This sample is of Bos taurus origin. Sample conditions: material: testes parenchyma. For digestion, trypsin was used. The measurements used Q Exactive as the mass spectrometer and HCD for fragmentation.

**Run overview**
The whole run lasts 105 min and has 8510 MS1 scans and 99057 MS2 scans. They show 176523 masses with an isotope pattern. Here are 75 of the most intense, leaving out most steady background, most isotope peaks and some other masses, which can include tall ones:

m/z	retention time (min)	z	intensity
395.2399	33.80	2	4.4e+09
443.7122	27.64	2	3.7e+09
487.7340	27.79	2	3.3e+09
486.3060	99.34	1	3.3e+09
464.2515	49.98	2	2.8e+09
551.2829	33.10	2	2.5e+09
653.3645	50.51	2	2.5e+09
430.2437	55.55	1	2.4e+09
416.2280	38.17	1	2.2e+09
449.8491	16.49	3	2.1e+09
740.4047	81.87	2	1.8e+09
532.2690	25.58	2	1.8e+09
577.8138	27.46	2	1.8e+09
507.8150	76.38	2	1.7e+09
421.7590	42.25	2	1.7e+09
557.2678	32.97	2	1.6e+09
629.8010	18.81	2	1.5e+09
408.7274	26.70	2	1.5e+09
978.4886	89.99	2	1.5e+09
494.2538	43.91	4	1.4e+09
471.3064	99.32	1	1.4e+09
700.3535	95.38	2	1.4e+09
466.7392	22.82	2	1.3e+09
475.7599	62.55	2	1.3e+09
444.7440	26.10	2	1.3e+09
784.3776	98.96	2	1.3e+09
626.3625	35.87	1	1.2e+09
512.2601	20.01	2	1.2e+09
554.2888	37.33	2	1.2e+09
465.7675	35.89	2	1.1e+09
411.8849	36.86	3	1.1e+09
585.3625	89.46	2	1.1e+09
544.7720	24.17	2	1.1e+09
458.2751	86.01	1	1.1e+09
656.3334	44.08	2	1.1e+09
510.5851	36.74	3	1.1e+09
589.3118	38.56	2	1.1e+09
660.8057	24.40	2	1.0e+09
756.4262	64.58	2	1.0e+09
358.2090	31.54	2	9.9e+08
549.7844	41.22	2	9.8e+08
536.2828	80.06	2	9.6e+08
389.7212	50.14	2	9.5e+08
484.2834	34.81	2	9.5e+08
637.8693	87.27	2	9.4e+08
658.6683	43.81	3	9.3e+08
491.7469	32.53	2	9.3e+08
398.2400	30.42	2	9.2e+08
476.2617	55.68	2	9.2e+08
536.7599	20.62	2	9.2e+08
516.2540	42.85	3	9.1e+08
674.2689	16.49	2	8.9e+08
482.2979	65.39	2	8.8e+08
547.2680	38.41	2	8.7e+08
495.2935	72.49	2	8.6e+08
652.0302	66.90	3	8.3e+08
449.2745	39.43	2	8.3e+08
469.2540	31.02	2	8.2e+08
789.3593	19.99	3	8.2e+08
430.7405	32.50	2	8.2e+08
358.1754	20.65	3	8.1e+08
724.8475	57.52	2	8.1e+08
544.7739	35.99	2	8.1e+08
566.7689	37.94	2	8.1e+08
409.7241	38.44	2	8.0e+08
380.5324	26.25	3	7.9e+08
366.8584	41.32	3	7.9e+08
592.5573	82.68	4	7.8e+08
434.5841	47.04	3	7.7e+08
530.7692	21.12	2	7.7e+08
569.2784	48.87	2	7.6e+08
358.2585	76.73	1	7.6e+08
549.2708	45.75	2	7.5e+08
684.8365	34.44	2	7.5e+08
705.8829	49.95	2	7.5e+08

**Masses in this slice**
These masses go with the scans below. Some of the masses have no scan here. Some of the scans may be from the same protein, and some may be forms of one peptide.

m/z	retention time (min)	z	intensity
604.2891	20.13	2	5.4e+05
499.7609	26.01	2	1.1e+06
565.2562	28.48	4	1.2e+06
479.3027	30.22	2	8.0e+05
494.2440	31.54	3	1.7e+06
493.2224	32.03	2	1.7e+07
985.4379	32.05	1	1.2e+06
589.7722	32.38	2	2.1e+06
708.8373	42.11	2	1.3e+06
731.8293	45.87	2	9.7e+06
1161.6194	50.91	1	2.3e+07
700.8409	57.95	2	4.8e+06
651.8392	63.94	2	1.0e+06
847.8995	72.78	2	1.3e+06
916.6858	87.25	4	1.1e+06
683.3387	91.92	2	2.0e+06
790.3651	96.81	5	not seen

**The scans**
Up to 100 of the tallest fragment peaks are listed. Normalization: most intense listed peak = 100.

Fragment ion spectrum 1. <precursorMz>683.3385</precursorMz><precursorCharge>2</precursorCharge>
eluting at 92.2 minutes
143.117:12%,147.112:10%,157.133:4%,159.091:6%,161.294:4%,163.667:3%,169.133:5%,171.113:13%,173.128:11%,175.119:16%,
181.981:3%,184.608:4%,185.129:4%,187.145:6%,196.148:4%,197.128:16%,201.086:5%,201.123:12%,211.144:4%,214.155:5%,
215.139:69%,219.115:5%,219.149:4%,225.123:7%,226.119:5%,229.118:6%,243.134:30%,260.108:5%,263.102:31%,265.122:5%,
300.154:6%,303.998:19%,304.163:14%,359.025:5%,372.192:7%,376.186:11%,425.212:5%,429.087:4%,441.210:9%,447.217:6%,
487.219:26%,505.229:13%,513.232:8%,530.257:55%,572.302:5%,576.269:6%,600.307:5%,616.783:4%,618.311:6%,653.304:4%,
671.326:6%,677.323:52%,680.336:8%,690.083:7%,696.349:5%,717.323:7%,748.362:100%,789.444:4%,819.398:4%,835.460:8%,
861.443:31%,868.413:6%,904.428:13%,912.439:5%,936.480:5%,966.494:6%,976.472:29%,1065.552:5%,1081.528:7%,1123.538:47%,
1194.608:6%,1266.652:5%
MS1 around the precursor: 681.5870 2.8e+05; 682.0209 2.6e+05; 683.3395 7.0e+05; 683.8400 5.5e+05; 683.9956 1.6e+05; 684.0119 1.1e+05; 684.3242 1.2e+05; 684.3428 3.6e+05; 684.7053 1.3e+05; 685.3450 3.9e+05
Possible sequences:
- EIFDIAFPEER, 0.99
Protein: Lon protease homolog, mitochondrial (LONP1, Q59HJ6)
Labelled peaks:
- 157.133: internal-IA-CO
- 175.119: y1
- 185.129: internal-IA
- 201.123: internal-DI-CO
- 215.139: a2
- 225.123: b2-H2O
- 229.118: internal-DI
- 243.134: b2
- 263.102: internal-FD
- 300.154: internal-DIA
- 304.163: y2
- 372.192: b3-H2O
- 376.186: internal-IFD
- 487.219: b4-H2O
- 505.229: b4
- 513.232: y4-NH3
- 530.257: y4
- 600.307: b5-H2O
- 618.311: b5
- 677.323: y5
- 748.362: y6
- 861.443: y7
- 976.472: y8
- 1123.538: y9

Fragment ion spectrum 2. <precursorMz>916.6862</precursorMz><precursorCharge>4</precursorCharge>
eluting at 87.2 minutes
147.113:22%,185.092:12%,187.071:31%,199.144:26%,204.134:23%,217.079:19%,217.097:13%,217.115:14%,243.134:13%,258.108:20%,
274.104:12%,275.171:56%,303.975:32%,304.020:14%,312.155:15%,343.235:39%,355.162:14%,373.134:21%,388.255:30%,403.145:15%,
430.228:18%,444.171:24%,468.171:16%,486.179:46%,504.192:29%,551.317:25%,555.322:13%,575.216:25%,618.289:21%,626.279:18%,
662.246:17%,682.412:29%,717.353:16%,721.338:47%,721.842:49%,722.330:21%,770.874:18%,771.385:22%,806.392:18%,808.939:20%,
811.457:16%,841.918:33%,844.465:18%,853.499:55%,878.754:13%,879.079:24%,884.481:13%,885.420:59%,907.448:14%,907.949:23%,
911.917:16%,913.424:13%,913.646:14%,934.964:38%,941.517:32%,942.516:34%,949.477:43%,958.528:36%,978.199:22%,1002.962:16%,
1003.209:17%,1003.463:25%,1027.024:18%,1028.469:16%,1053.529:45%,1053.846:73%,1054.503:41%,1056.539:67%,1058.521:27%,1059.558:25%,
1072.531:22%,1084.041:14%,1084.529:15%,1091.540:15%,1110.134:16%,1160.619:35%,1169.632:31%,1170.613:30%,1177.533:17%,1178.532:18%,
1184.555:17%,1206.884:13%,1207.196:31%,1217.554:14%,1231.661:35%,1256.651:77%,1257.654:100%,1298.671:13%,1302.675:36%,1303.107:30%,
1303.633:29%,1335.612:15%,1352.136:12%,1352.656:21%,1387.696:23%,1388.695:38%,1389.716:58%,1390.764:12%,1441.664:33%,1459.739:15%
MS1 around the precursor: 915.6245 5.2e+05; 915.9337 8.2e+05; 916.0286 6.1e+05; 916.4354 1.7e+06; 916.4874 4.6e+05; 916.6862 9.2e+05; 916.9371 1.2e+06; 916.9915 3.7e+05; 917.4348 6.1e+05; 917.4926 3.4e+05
Possible sequences:
- ADDTTPSTGLVGDSYEALVSAAVPEHEPPHTSPGEK selected as M+2, 0.90
Protein: Biorientation of chromosomes in cell division 1 like 1 (BOD1L1, A0AAA9T5M5)
Labelled peaks:
- 147.113: y1
- 187.071: b2
- 274.104: a3
- 403.145: b4
- 430.228: y4
- 486.179: b5-H2O
- 504.192: b5
- 721.338: y13 2+
- 721.842: y13 2+ M+1
- 770.874: y14 2+
- 806.392: y15 2+
- 841.918: y16 2+
- 885.420: y17 2+
- 911.917: p-NH3 4+
- 934.964: y18 2+
- 949.477: y9
- 1027.024: y20 2+
- 1053.529: y31 3+
- 1058.521: b11
- 1091.540: y21 2+
- 1352.136: y26 2+
- 1441.664: y13

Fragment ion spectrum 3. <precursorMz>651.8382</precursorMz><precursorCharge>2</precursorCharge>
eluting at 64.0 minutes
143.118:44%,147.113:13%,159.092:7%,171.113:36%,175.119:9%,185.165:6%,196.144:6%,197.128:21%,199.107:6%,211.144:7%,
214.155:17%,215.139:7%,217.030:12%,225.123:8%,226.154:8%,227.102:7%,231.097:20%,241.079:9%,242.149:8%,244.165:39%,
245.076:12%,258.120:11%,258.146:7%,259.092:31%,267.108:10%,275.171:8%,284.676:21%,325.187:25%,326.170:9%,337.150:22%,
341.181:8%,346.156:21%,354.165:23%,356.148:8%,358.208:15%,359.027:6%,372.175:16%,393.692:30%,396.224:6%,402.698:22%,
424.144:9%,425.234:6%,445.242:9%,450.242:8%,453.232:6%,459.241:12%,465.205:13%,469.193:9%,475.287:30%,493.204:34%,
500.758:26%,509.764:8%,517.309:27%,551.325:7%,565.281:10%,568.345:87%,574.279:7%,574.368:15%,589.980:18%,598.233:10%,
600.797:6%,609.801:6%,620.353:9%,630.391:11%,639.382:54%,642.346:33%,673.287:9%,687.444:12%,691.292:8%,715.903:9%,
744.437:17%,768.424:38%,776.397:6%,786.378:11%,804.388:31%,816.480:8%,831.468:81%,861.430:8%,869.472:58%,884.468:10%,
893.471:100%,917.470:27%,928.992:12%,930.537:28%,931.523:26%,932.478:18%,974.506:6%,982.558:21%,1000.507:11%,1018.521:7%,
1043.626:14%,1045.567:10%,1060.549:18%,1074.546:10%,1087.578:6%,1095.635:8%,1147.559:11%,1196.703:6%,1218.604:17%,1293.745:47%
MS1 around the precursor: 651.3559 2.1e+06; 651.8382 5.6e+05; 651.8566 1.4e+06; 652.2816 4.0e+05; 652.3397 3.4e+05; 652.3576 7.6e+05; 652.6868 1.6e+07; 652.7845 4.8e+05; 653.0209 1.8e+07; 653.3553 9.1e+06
Possible sequences:
- WAIADAQSAIEK, 0.25
- QEKLKEDEQR, 0.05
More than one peptide fits the precursor and some of the fragments.
Protein: SOS Ras/Rac guanine nucleotide exchange factor 1 (SOS1, A0AAA9TIR9), if the peptide is right
Labelled peaks, taking the likeliest candidate:
- 147.113: y1
- 159.092: immonium W
- 258.120: b2
- 258.146: y2-H2O
- 861.430: y8
- 932.478: y9
- 1045.567: y10
Looks chimeric with: EELVSNLGTIAR [z=2] - y1 175.119, b2 259.092, b3 372.175, y5 517.309, y6 630.391, y7 744.437, y8 831.468, y9 930.537, y10 1043.626

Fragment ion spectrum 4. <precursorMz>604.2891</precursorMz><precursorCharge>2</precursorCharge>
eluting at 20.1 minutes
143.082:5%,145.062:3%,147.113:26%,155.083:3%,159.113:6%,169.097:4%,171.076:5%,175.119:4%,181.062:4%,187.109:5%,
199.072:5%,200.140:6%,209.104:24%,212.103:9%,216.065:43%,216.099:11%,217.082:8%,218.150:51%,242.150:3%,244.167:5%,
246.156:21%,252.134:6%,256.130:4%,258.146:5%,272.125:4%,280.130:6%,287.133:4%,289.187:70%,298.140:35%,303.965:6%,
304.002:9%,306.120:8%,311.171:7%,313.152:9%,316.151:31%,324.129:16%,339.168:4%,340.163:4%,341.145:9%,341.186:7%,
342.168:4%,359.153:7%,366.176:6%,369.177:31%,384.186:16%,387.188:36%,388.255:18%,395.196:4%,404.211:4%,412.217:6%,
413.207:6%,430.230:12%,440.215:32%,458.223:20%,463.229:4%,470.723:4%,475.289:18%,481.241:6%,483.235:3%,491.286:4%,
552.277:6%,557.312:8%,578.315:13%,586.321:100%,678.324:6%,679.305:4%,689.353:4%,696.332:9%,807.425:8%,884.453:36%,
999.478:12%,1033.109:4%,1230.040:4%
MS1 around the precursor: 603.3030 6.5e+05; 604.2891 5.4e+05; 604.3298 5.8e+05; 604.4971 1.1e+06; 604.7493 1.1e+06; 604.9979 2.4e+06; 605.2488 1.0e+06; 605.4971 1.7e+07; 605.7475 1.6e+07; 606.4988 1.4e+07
Possible sequences:
- HADPTEPVDAR, 0.90
Protein: Family with sequence similarity 193 member A (FAM193A, A0A3Q1MAM6)
Labelled peaks:
- 175.119: y1
- 209.104: b2
- 246.156: y2
- 306.120: b3-H2O
- 324.129: b3
- 557.312: y5
- 884.453: y8
- 999.478: y9

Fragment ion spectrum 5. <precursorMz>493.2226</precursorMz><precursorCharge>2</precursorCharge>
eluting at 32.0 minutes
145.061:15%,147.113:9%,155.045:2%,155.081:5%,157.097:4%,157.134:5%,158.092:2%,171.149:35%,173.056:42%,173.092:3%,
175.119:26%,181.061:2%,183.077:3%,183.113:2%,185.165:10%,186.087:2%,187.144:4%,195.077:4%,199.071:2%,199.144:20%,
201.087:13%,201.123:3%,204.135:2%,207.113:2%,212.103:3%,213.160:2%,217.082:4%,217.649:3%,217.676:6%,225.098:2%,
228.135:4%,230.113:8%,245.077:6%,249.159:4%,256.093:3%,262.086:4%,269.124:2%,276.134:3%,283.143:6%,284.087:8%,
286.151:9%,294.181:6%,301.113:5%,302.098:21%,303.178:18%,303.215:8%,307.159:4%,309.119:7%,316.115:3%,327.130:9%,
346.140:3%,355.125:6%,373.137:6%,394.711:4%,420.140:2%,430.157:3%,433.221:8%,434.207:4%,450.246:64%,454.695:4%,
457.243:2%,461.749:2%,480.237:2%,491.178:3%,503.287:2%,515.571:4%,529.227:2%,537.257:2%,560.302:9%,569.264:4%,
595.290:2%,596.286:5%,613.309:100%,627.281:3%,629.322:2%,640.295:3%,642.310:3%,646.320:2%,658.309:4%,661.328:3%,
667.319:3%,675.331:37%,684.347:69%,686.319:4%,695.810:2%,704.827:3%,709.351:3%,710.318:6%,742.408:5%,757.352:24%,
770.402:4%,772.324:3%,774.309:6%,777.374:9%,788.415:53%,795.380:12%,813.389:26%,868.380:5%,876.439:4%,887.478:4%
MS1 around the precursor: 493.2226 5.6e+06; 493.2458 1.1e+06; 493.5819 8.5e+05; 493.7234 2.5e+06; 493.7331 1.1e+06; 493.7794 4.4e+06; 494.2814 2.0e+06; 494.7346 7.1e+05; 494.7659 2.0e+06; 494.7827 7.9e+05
Possible sequences:
- GDEAYFQR, 0.99
Protein: Transmembrane protein 254 (TMEM254, Q0D2G3)
Labelled peaks:
- 145.061: a2
- 155.045: b2-H2O
- 158.092: y1-NH3
- 173.056: b2
- 173.092: internal-EA-CO
- 175.119: y1
- 183.077: internal-EA-H2O
- 201.087: internal-EA
- 217.082: internal-DE-CO
- 245.077: internal-DE
- 276.134: internal-FQ
- 284.087: b3-H2O
- 286.151: y2-NH3
- 302.098: b3
- 303.178: y2
- 307.159: y4 2+
- 316.115: internal-DEA
- 355.125: b4-H2O
- 373.137: b4
- 433.221: y3-NH3
- 450.246: y3
- 596.286: y4-NH3
- 613.309: y4
- 667.319: y5-NH3
- 684.347: y5
- 795.380: y6-H2O
- 813.389: y6

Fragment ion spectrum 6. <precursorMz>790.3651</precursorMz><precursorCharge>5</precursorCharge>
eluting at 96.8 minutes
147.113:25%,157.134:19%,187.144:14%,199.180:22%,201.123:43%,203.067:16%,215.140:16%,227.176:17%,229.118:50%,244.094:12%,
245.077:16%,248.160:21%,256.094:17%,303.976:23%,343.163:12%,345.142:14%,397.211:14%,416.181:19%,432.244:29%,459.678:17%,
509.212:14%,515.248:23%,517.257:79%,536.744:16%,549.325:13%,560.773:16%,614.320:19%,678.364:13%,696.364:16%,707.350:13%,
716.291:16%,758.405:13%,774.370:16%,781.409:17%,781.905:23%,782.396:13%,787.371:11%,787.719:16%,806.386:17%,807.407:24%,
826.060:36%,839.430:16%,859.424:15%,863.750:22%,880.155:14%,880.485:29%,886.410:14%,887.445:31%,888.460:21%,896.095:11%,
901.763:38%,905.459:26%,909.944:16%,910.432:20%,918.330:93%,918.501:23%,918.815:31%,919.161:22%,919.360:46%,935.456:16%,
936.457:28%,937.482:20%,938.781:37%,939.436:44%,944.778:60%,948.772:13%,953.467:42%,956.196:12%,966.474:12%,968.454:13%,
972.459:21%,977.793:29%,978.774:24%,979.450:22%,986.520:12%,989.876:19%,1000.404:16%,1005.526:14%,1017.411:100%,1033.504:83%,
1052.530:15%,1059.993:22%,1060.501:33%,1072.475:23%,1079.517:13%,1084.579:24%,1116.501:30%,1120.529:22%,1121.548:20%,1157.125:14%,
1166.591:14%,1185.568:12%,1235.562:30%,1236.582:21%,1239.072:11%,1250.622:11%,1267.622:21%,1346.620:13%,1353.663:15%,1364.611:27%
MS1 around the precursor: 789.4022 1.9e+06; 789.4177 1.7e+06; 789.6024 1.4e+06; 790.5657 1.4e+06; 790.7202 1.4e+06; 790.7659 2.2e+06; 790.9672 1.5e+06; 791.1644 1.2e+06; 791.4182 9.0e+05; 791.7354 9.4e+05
Possible sequences:
- KDDNNESDVVENLDEIYHTGTFVQIHEMQDLGDK, 0.98
Protein: Lon protease homolog, mitochondrial (LONP1, Q59HJ6)
Labelled peaks:
- 147.113: y1
- 343.163: internal-VEN
- 432.244: y4
- 459.678: b8 2+
- 509.212: b9 2+
- 536.744: y9 2+
- 716.291: b6
- 787.719: y20 3+
- 806.386: y7
- 826.060: y21 3+
- 859.424: y15 2+
- 863.750: y22 3+
- 901.763: y23 3+
- 909.944: y16 2+
- 918.330: b8
- 944.778: y24 3+
- 977.793: y25 3+
- 1000.404: b9-NH3
- 1017.411: b9
- 1059.993: y18 2+
- 1060.501: y18 2+ M+1
- 1072.475: y9
- 1116.501: b10
- 1185.568: y10
- 1235.562: y32 3+

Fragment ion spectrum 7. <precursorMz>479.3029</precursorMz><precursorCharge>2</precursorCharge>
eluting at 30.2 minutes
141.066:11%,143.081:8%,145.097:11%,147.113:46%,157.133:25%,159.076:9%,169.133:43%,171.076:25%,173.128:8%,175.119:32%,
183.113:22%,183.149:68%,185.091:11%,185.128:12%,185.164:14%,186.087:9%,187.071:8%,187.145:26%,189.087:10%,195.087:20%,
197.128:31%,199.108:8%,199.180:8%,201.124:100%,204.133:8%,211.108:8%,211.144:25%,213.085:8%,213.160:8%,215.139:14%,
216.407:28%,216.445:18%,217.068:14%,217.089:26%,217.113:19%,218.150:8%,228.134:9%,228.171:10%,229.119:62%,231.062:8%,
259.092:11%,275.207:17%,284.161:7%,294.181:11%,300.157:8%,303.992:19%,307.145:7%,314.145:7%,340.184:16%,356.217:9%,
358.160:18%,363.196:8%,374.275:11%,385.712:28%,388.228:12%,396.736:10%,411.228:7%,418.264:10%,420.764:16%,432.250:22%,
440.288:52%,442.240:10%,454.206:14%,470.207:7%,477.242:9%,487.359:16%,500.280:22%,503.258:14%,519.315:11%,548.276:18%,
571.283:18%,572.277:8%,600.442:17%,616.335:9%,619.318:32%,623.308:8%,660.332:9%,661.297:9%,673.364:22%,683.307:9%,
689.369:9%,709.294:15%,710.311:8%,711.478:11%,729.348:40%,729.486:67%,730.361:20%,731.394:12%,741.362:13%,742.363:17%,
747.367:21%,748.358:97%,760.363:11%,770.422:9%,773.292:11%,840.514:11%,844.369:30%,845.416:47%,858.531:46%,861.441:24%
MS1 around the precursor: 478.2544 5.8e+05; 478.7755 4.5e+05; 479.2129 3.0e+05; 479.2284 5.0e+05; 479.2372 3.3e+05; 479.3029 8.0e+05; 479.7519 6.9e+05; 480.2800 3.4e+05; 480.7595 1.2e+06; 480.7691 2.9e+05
Possible sequences:
- VEEILVKK, 0.99
Protein: Biorientation of chromosomes in cell division 1 like 1 (BOD1L1, A0AAA9T5M5)
Labelled peaks:
- 147.113: y1
- 201.124: a2
- 211.108: b2-H2O
- 229.119: b2
- 275.207: y2
- 356.217: internal-EIL
- 358.160: b3
- 374.275: y3
- 420.764: y7-H2O 2+
- 487.359: y4
- 600.442: y5
- 711.478: y6-H2O
- 729.486: y6
- 840.514: y7-H2O
- 858.531: y7

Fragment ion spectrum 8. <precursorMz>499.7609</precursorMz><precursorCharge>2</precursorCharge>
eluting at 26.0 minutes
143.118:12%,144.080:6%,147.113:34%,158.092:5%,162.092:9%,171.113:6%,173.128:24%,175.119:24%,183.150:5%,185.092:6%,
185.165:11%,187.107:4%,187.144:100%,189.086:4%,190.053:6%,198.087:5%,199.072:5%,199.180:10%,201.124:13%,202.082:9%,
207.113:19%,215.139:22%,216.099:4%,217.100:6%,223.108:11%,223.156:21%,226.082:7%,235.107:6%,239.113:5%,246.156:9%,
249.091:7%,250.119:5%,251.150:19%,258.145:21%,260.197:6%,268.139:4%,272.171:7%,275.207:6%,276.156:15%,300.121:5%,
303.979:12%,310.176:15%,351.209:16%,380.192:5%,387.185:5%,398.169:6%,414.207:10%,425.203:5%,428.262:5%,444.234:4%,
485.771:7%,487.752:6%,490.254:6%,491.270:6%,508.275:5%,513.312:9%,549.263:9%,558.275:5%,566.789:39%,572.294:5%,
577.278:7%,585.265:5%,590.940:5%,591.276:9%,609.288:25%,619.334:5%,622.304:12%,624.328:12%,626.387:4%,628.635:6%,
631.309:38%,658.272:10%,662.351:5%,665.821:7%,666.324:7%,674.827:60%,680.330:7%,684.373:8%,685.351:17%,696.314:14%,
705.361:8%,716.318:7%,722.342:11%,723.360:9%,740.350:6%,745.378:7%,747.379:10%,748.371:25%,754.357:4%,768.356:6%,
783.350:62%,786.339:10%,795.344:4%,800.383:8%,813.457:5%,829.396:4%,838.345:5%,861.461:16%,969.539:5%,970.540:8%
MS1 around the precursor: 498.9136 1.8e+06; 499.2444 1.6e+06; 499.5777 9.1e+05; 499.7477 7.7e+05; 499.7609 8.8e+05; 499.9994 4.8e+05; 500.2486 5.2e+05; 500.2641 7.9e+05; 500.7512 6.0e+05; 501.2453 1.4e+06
Possible sequences:
- HLELTEEK, 0.99
Protein: NEDD4 binding protein 2 (N4BP2, E1BIJ5)
Labelled peaks:
- 147.113: y1
- 223.156: a2
- 251.150: b2
- 258.145: y2-H2O
- 276.156: y2
- 380.192: b3
- 387.185: y3-H2O
- 619.334: y5
- 705.361: b6-H2O
- 723.360: b6
- 748.371: y6
- 861.461: y7

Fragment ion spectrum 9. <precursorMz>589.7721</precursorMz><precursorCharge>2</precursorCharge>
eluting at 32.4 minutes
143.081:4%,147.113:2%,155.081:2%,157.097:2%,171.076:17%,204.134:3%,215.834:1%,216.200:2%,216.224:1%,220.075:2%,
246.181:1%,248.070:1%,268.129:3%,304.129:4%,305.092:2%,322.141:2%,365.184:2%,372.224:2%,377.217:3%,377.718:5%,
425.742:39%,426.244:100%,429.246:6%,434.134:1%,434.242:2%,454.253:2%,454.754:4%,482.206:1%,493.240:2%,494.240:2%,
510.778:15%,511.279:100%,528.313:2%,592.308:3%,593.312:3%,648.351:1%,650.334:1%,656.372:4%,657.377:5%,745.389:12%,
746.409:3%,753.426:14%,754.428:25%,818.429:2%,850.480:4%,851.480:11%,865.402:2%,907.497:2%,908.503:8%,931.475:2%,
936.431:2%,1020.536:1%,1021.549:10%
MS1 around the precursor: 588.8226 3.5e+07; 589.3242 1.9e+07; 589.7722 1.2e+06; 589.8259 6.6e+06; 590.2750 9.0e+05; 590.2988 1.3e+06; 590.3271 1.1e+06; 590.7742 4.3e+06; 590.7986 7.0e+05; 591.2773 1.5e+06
Possible sequences:
- C[Carbamidomethyl]SGEPSISDVK, 0.90
Protein: Helicase-like transcription factor (HLTF, A0AAA9RXM7)
Labelled peaks:
- 147.113: y1
- 220.075: a2
- 246.181: y2
- 248.070: b2
- 305.092: b3
- 434.134: b4
- 648.351: y6
- 931.475: y9

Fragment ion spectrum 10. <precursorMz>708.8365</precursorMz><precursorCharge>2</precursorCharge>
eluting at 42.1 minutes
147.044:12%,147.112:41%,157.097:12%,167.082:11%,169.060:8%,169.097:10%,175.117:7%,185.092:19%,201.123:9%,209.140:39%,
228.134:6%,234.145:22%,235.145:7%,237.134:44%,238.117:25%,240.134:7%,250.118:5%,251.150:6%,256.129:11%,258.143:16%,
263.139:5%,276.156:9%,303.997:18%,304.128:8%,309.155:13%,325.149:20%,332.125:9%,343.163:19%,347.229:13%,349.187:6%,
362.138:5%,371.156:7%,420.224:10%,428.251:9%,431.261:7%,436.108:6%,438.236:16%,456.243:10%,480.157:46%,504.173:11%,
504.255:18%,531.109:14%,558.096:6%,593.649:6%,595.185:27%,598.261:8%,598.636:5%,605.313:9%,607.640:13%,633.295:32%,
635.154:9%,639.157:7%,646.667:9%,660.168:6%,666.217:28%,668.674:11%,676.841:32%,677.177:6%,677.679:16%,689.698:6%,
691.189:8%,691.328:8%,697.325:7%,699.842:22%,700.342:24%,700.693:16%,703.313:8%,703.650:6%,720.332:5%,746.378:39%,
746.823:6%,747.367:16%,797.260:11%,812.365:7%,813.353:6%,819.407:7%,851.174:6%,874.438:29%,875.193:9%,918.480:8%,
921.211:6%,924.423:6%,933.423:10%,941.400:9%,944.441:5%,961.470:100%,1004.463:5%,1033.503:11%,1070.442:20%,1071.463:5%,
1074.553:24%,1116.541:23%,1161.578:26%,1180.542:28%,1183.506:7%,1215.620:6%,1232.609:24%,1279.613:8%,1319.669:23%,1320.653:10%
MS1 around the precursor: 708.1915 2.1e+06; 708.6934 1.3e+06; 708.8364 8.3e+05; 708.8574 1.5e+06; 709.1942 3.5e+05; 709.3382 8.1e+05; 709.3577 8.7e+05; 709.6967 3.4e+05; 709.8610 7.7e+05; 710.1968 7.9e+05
Possible sequences:
- HVM[Oxidation]DVVDEELSK, 0.99
Protein: Lon protease homolog, mitochondrial (LONP1, Q59HJ6)
Labelled peaks:
- 147.112: y1
- 209.140: a2
- 234.145: y2
- 237.134: b2
- 347.229: y3
- 362.138: internal-VM[Oxidation]D
- 598.261: b5
- 605.313: y5
- 676.841: p-CH4SO 2+
- 697.325: b6
- 703.313: y6-NH3
- 720.332: y6
- 812.365: b7
- 819.407: y7
- 918.480: y8
- 941.400: b8
- 1033.503: y9
- 1070.442: b9
- 1116.541: y10-CH4SO
- 1180.542: y10
- 1279.613: y11

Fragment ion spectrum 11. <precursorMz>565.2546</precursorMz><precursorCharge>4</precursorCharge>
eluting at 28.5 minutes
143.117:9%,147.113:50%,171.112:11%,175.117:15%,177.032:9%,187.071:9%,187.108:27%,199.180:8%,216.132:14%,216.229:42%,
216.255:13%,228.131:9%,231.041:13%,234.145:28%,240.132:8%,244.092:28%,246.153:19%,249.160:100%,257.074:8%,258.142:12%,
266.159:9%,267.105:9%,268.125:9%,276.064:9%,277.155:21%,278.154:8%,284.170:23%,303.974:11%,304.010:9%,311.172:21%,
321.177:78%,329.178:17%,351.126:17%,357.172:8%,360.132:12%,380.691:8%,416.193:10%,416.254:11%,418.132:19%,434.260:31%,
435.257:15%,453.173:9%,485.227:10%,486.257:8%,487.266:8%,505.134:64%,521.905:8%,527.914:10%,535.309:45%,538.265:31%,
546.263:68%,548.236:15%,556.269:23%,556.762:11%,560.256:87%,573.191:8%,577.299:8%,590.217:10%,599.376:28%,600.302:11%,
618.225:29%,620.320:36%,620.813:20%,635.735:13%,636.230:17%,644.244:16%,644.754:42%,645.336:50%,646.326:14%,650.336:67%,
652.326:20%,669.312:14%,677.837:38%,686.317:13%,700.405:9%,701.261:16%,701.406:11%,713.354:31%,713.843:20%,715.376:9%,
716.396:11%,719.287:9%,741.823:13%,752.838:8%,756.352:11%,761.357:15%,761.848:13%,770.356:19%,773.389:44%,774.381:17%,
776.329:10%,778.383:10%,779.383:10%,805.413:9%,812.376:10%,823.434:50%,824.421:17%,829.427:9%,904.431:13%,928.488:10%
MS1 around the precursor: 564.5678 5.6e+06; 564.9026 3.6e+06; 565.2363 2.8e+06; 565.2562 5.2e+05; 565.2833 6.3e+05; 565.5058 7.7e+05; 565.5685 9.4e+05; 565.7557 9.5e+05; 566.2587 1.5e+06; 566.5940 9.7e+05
Possible sequences:
- C[Carbamidomethyl]DNDLTNADSNSKPEEAIHK, 0.90
Protein: Biorientation of chromosomes in cell division 1 like 1 (BOD1L1, A0AAA9T5M5)
Labelled peaks:
- 147.113: y1
- 266.159: y2-H2O
- 276.064: b2
- 284.170: y2
- 505.134: b4
- 618.225: b5
- 620.320: y11 2+
- 669.312: y12-NH3 2+
- 677.837: y12 2+
- 701.261: b6-H2O
- 713.354: y13 2+
- 761.357: y14-H2O 2+
- 761.848: y14-NH3 2+
- 805.413: y7-H2O
- 812.376: y15-NH3 2+
- 823.434: y7

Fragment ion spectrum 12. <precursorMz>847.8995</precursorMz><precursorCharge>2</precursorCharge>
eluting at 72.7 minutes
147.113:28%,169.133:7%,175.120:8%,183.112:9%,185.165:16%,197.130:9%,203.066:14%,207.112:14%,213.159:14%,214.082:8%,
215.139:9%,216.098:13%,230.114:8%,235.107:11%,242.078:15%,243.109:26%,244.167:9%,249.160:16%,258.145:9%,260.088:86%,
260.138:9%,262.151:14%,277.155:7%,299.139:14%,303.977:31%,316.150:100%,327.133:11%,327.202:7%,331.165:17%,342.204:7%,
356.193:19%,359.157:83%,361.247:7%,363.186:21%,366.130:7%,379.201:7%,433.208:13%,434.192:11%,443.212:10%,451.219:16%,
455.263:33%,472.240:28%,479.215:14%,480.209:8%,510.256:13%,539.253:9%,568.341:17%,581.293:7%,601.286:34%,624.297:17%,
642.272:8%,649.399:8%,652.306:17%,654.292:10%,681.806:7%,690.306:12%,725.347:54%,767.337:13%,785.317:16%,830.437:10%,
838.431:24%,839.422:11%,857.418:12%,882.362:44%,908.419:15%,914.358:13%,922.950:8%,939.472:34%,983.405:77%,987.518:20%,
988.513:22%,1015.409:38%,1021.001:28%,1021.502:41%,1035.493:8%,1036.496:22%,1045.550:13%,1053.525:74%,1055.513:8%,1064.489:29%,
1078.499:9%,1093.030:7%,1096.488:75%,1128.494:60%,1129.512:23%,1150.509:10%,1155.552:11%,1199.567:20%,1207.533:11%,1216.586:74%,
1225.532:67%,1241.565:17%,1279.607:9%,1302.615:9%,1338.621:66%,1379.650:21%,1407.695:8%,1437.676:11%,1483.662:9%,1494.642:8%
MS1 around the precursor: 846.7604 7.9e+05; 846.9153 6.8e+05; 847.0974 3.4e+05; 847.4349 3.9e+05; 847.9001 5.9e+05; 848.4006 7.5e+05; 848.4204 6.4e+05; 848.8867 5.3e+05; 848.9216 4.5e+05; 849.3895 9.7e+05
Possible sequences:
- SDLYYNTITNFSEK, 0.99
Protein: Helicase-like transcription factor (HLTF, A0AAA9RXM7)
Labelled peaks:
- 147.113: y1
- 203.066: b2
- 258.145: y2-H2O
- 316.150: b3
- 363.186: y3
- 451.219: a4
- 479.215: b4
- 510.256: y4
- 624.297: y5
- 642.272: b5
- 725.347: y6
- 838.431: y7
- 939.472: y8
- 1036.496: y9-NH3
- 1053.525: y9
- 1199.567: y10-NH3
- 1216.586: y10
- 1379.650: y11

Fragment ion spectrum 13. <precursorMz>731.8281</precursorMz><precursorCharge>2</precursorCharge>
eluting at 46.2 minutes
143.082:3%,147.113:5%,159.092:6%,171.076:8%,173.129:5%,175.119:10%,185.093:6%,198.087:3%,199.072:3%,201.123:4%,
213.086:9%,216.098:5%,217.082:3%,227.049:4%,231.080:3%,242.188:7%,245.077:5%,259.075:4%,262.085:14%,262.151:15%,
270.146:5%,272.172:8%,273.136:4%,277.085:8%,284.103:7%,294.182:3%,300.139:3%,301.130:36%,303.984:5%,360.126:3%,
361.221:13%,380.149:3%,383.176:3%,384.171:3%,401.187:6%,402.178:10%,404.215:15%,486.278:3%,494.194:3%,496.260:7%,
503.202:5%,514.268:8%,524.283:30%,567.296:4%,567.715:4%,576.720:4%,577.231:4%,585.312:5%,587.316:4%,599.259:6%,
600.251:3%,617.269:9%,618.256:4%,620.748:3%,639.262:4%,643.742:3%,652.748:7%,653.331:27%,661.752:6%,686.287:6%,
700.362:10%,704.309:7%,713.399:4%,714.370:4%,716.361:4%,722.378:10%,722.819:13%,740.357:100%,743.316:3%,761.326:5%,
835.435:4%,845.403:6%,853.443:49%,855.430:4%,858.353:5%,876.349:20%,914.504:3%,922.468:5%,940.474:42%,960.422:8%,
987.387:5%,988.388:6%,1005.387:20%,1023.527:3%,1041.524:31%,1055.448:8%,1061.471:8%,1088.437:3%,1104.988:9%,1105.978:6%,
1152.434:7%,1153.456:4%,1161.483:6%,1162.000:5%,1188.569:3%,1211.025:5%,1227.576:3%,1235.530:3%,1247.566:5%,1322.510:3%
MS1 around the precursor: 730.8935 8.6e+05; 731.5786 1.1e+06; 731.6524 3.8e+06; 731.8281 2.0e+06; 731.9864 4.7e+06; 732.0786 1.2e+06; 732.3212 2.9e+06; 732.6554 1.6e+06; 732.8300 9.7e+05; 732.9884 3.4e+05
Possible sequences:
- QSWTDEESEVPR, 0.90
Protein: Biorientation of chromosomes in cell division 1 like 1 (BOD1L1, A0AAA9T5M5)
Labelled peaks:
- 159.092: immonium W
- 175.119: y1
- 198.087: b2-H2O
- 199.072: b2-NH3
- 216.098: b2
- 272.172: y2
- 384.171: b3-H2O
- 402.178: b3
- 587.316: y5
- 600.251: b5-H2O
- 618.256: b5
- 716.361: y6
- 722.819: p-H2O 2+
- 845.403: y7
- 876.349: b7
- 960.422: y8
- 1061.471: y9
- 1247.566: y10

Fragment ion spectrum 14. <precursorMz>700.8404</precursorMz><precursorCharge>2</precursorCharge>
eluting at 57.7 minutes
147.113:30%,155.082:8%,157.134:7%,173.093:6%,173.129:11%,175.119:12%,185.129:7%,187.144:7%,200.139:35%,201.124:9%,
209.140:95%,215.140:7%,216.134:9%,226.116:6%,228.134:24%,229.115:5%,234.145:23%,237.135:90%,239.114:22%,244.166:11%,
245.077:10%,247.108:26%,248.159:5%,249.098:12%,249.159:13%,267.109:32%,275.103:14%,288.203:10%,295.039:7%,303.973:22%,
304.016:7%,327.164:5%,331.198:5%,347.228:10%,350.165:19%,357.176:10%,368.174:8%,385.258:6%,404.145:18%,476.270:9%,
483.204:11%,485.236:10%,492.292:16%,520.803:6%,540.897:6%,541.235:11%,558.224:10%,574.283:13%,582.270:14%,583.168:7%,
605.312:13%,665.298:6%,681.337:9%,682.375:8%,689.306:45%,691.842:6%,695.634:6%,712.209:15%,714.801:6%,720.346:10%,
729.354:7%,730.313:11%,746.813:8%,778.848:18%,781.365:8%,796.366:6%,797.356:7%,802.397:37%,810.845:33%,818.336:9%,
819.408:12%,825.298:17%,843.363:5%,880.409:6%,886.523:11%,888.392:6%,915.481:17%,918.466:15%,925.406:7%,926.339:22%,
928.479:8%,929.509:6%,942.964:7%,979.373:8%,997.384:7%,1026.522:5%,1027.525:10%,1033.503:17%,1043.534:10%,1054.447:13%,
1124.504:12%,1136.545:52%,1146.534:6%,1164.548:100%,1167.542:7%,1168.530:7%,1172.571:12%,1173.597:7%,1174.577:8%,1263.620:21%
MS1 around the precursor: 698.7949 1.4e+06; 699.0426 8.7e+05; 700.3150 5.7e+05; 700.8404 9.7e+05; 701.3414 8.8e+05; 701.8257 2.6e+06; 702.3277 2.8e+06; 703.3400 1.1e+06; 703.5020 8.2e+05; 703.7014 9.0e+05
Against scan 10, the neutral mass is about 15.99 Da lighter. The peaks in common include scan 10's y1, y2, y3, y5, y6, y7, y8 and y9. Moved by the same mass: that scan's b5 to 582.270, b6 to 681.337, b7 to 796.366, b8 to 925.406, b9 to 1054.447.
Possible sequences:
- HVMDVVDEELSK, 0.99
Protein: Lon protease homolog, mitochondrial (LONP1, Q59HJ6)
Labelled peaks:
- 147.113: y1
- 173.129: internal-LS-CO
- 201.124: internal-LS
- 209.140: a2
- 216.134: y2-H2O
- 234.145: y2
- 237.135: b2
- 245.077: internal-DE
- 347.228: y3
- 350.165: b3-H2O
- 368.174: b3
- 476.270: y4
- 483.204: b4
- 582.270: b5
- 605.312: y5
- 681.337: b6
- 691.842: p-H2O 2+
- 720.346: y6
- 796.366: b7
- 819.408: y7
- 918.466: y8
- 925.406: b8
- 1033.503: y9
- 1054.447: b9
- 1146.534: y10-H2O
- 1164.548: y10
- 1167.542: b10
- 1263.620: y11

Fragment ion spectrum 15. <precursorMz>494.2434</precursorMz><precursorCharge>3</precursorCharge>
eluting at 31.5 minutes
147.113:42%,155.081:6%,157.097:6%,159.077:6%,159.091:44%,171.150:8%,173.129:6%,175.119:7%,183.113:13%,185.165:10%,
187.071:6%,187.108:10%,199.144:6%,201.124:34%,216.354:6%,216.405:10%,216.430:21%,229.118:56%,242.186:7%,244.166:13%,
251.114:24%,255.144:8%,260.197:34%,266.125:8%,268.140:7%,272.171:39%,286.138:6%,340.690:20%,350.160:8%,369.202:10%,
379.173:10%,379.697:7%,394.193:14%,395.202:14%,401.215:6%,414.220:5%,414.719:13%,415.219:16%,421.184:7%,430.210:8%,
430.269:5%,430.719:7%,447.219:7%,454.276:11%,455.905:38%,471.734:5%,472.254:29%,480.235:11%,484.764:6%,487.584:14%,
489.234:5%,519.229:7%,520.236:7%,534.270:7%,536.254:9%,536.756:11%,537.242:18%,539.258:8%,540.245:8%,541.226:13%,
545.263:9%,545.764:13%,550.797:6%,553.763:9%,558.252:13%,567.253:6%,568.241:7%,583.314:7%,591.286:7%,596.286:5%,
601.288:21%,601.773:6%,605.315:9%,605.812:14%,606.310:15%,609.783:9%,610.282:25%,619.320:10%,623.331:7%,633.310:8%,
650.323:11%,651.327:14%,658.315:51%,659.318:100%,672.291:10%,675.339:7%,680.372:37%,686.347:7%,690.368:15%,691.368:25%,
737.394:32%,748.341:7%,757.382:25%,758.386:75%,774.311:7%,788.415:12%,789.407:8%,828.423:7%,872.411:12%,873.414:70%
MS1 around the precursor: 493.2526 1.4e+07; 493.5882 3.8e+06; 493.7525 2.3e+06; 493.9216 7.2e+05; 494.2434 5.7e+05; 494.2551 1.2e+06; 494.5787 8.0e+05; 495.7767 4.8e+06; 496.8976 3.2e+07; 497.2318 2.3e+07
Possible sequences:
- KADDQWGPEGHLK, 0.99
Protein: Biorientation of chromosomes in cell division 1 like 1 (BOD1L1, A0AAA9T5M5)
Labelled peaks:
- 147.113: y1
- 159.091: immonium W
- 183.113: b2-NH3
- 242.186: y2-H2O
- 260.197: y2
- 340.690: y6 2+
- 369.202: y7 2+
- 454.276: y4
- 540.245: b5-H2O
- 541.226: b5-NH3
- 558.252: b5
- 583.314: y5
- 680.372: y6
- 737.394: y7

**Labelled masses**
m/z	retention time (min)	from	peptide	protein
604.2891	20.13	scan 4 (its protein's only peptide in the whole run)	HADPTEPVDAR	FAM193A (rests on one peptide)
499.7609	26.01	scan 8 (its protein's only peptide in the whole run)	HLELTEEK	N4BP2 (rests on one peptide)
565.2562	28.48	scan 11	C[Carbamidomethyl]DNDLTNADSNSKPEEAIHK	BOD1L1
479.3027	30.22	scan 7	VEEILVKK	BOD1L1
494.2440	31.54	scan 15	KADDQWGPEGHLK	BOD1L1
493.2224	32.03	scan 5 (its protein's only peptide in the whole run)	GDEAYFQR	TMEM254 (rests on one peptide)
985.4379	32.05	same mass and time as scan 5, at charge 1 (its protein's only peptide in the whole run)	GDEAYFQR	TMEM254 (rests on one peptide)
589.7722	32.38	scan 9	C[Carbamidomethyl]SGEPSISDVK	HLTF
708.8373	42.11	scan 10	HVM[Oxidation]DVVDEELSK	LONP1
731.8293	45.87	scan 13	QSWTDEESEVPR	BOD1L1
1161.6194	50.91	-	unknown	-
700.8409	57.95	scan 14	HVMDVVDEELSK	LONP1
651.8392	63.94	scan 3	WAIADAQSAIEK (only a guess)	SOS1, if the peptide is right
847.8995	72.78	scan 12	SDLYYNTITNFSEK	HLTF
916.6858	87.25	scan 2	ADDTTPSTGLVGDSYEALVSAAVPEHEPPHTSPGEK selected as M+2	BOD1L1
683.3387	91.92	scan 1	EIFDIAFPEER	LONP1
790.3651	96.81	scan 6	KDDNNESDVVENLDEIYHTGTFVQIHEMQDLGDK	LONP1

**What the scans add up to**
- Scans 1, 6, 10 and 14: 3 peptides of Lon protease homolog, mitochondrial (LONP1, Q59HJ6). These scans cover residues 171-204, 434-445 and 943-953 of its 961 residues.
- Scans 2, 7, 11, 13 and 15: 5 peptides of Biorientation of chromosomes in cell division 1 like 1 (BOD1L1, A0AAA9T5M5). These scans cover residues 872-891, 1326-1337, 1990-2025, 2486-2498 and 2972-2979 of its 2982 residues.
- Scans 9 and 12: 2 peptides of Helicase-like transcription factor (HLTF, A0AAA9RXM7). These scans cover residues 268-281 and 360-370 of its 1010 residues.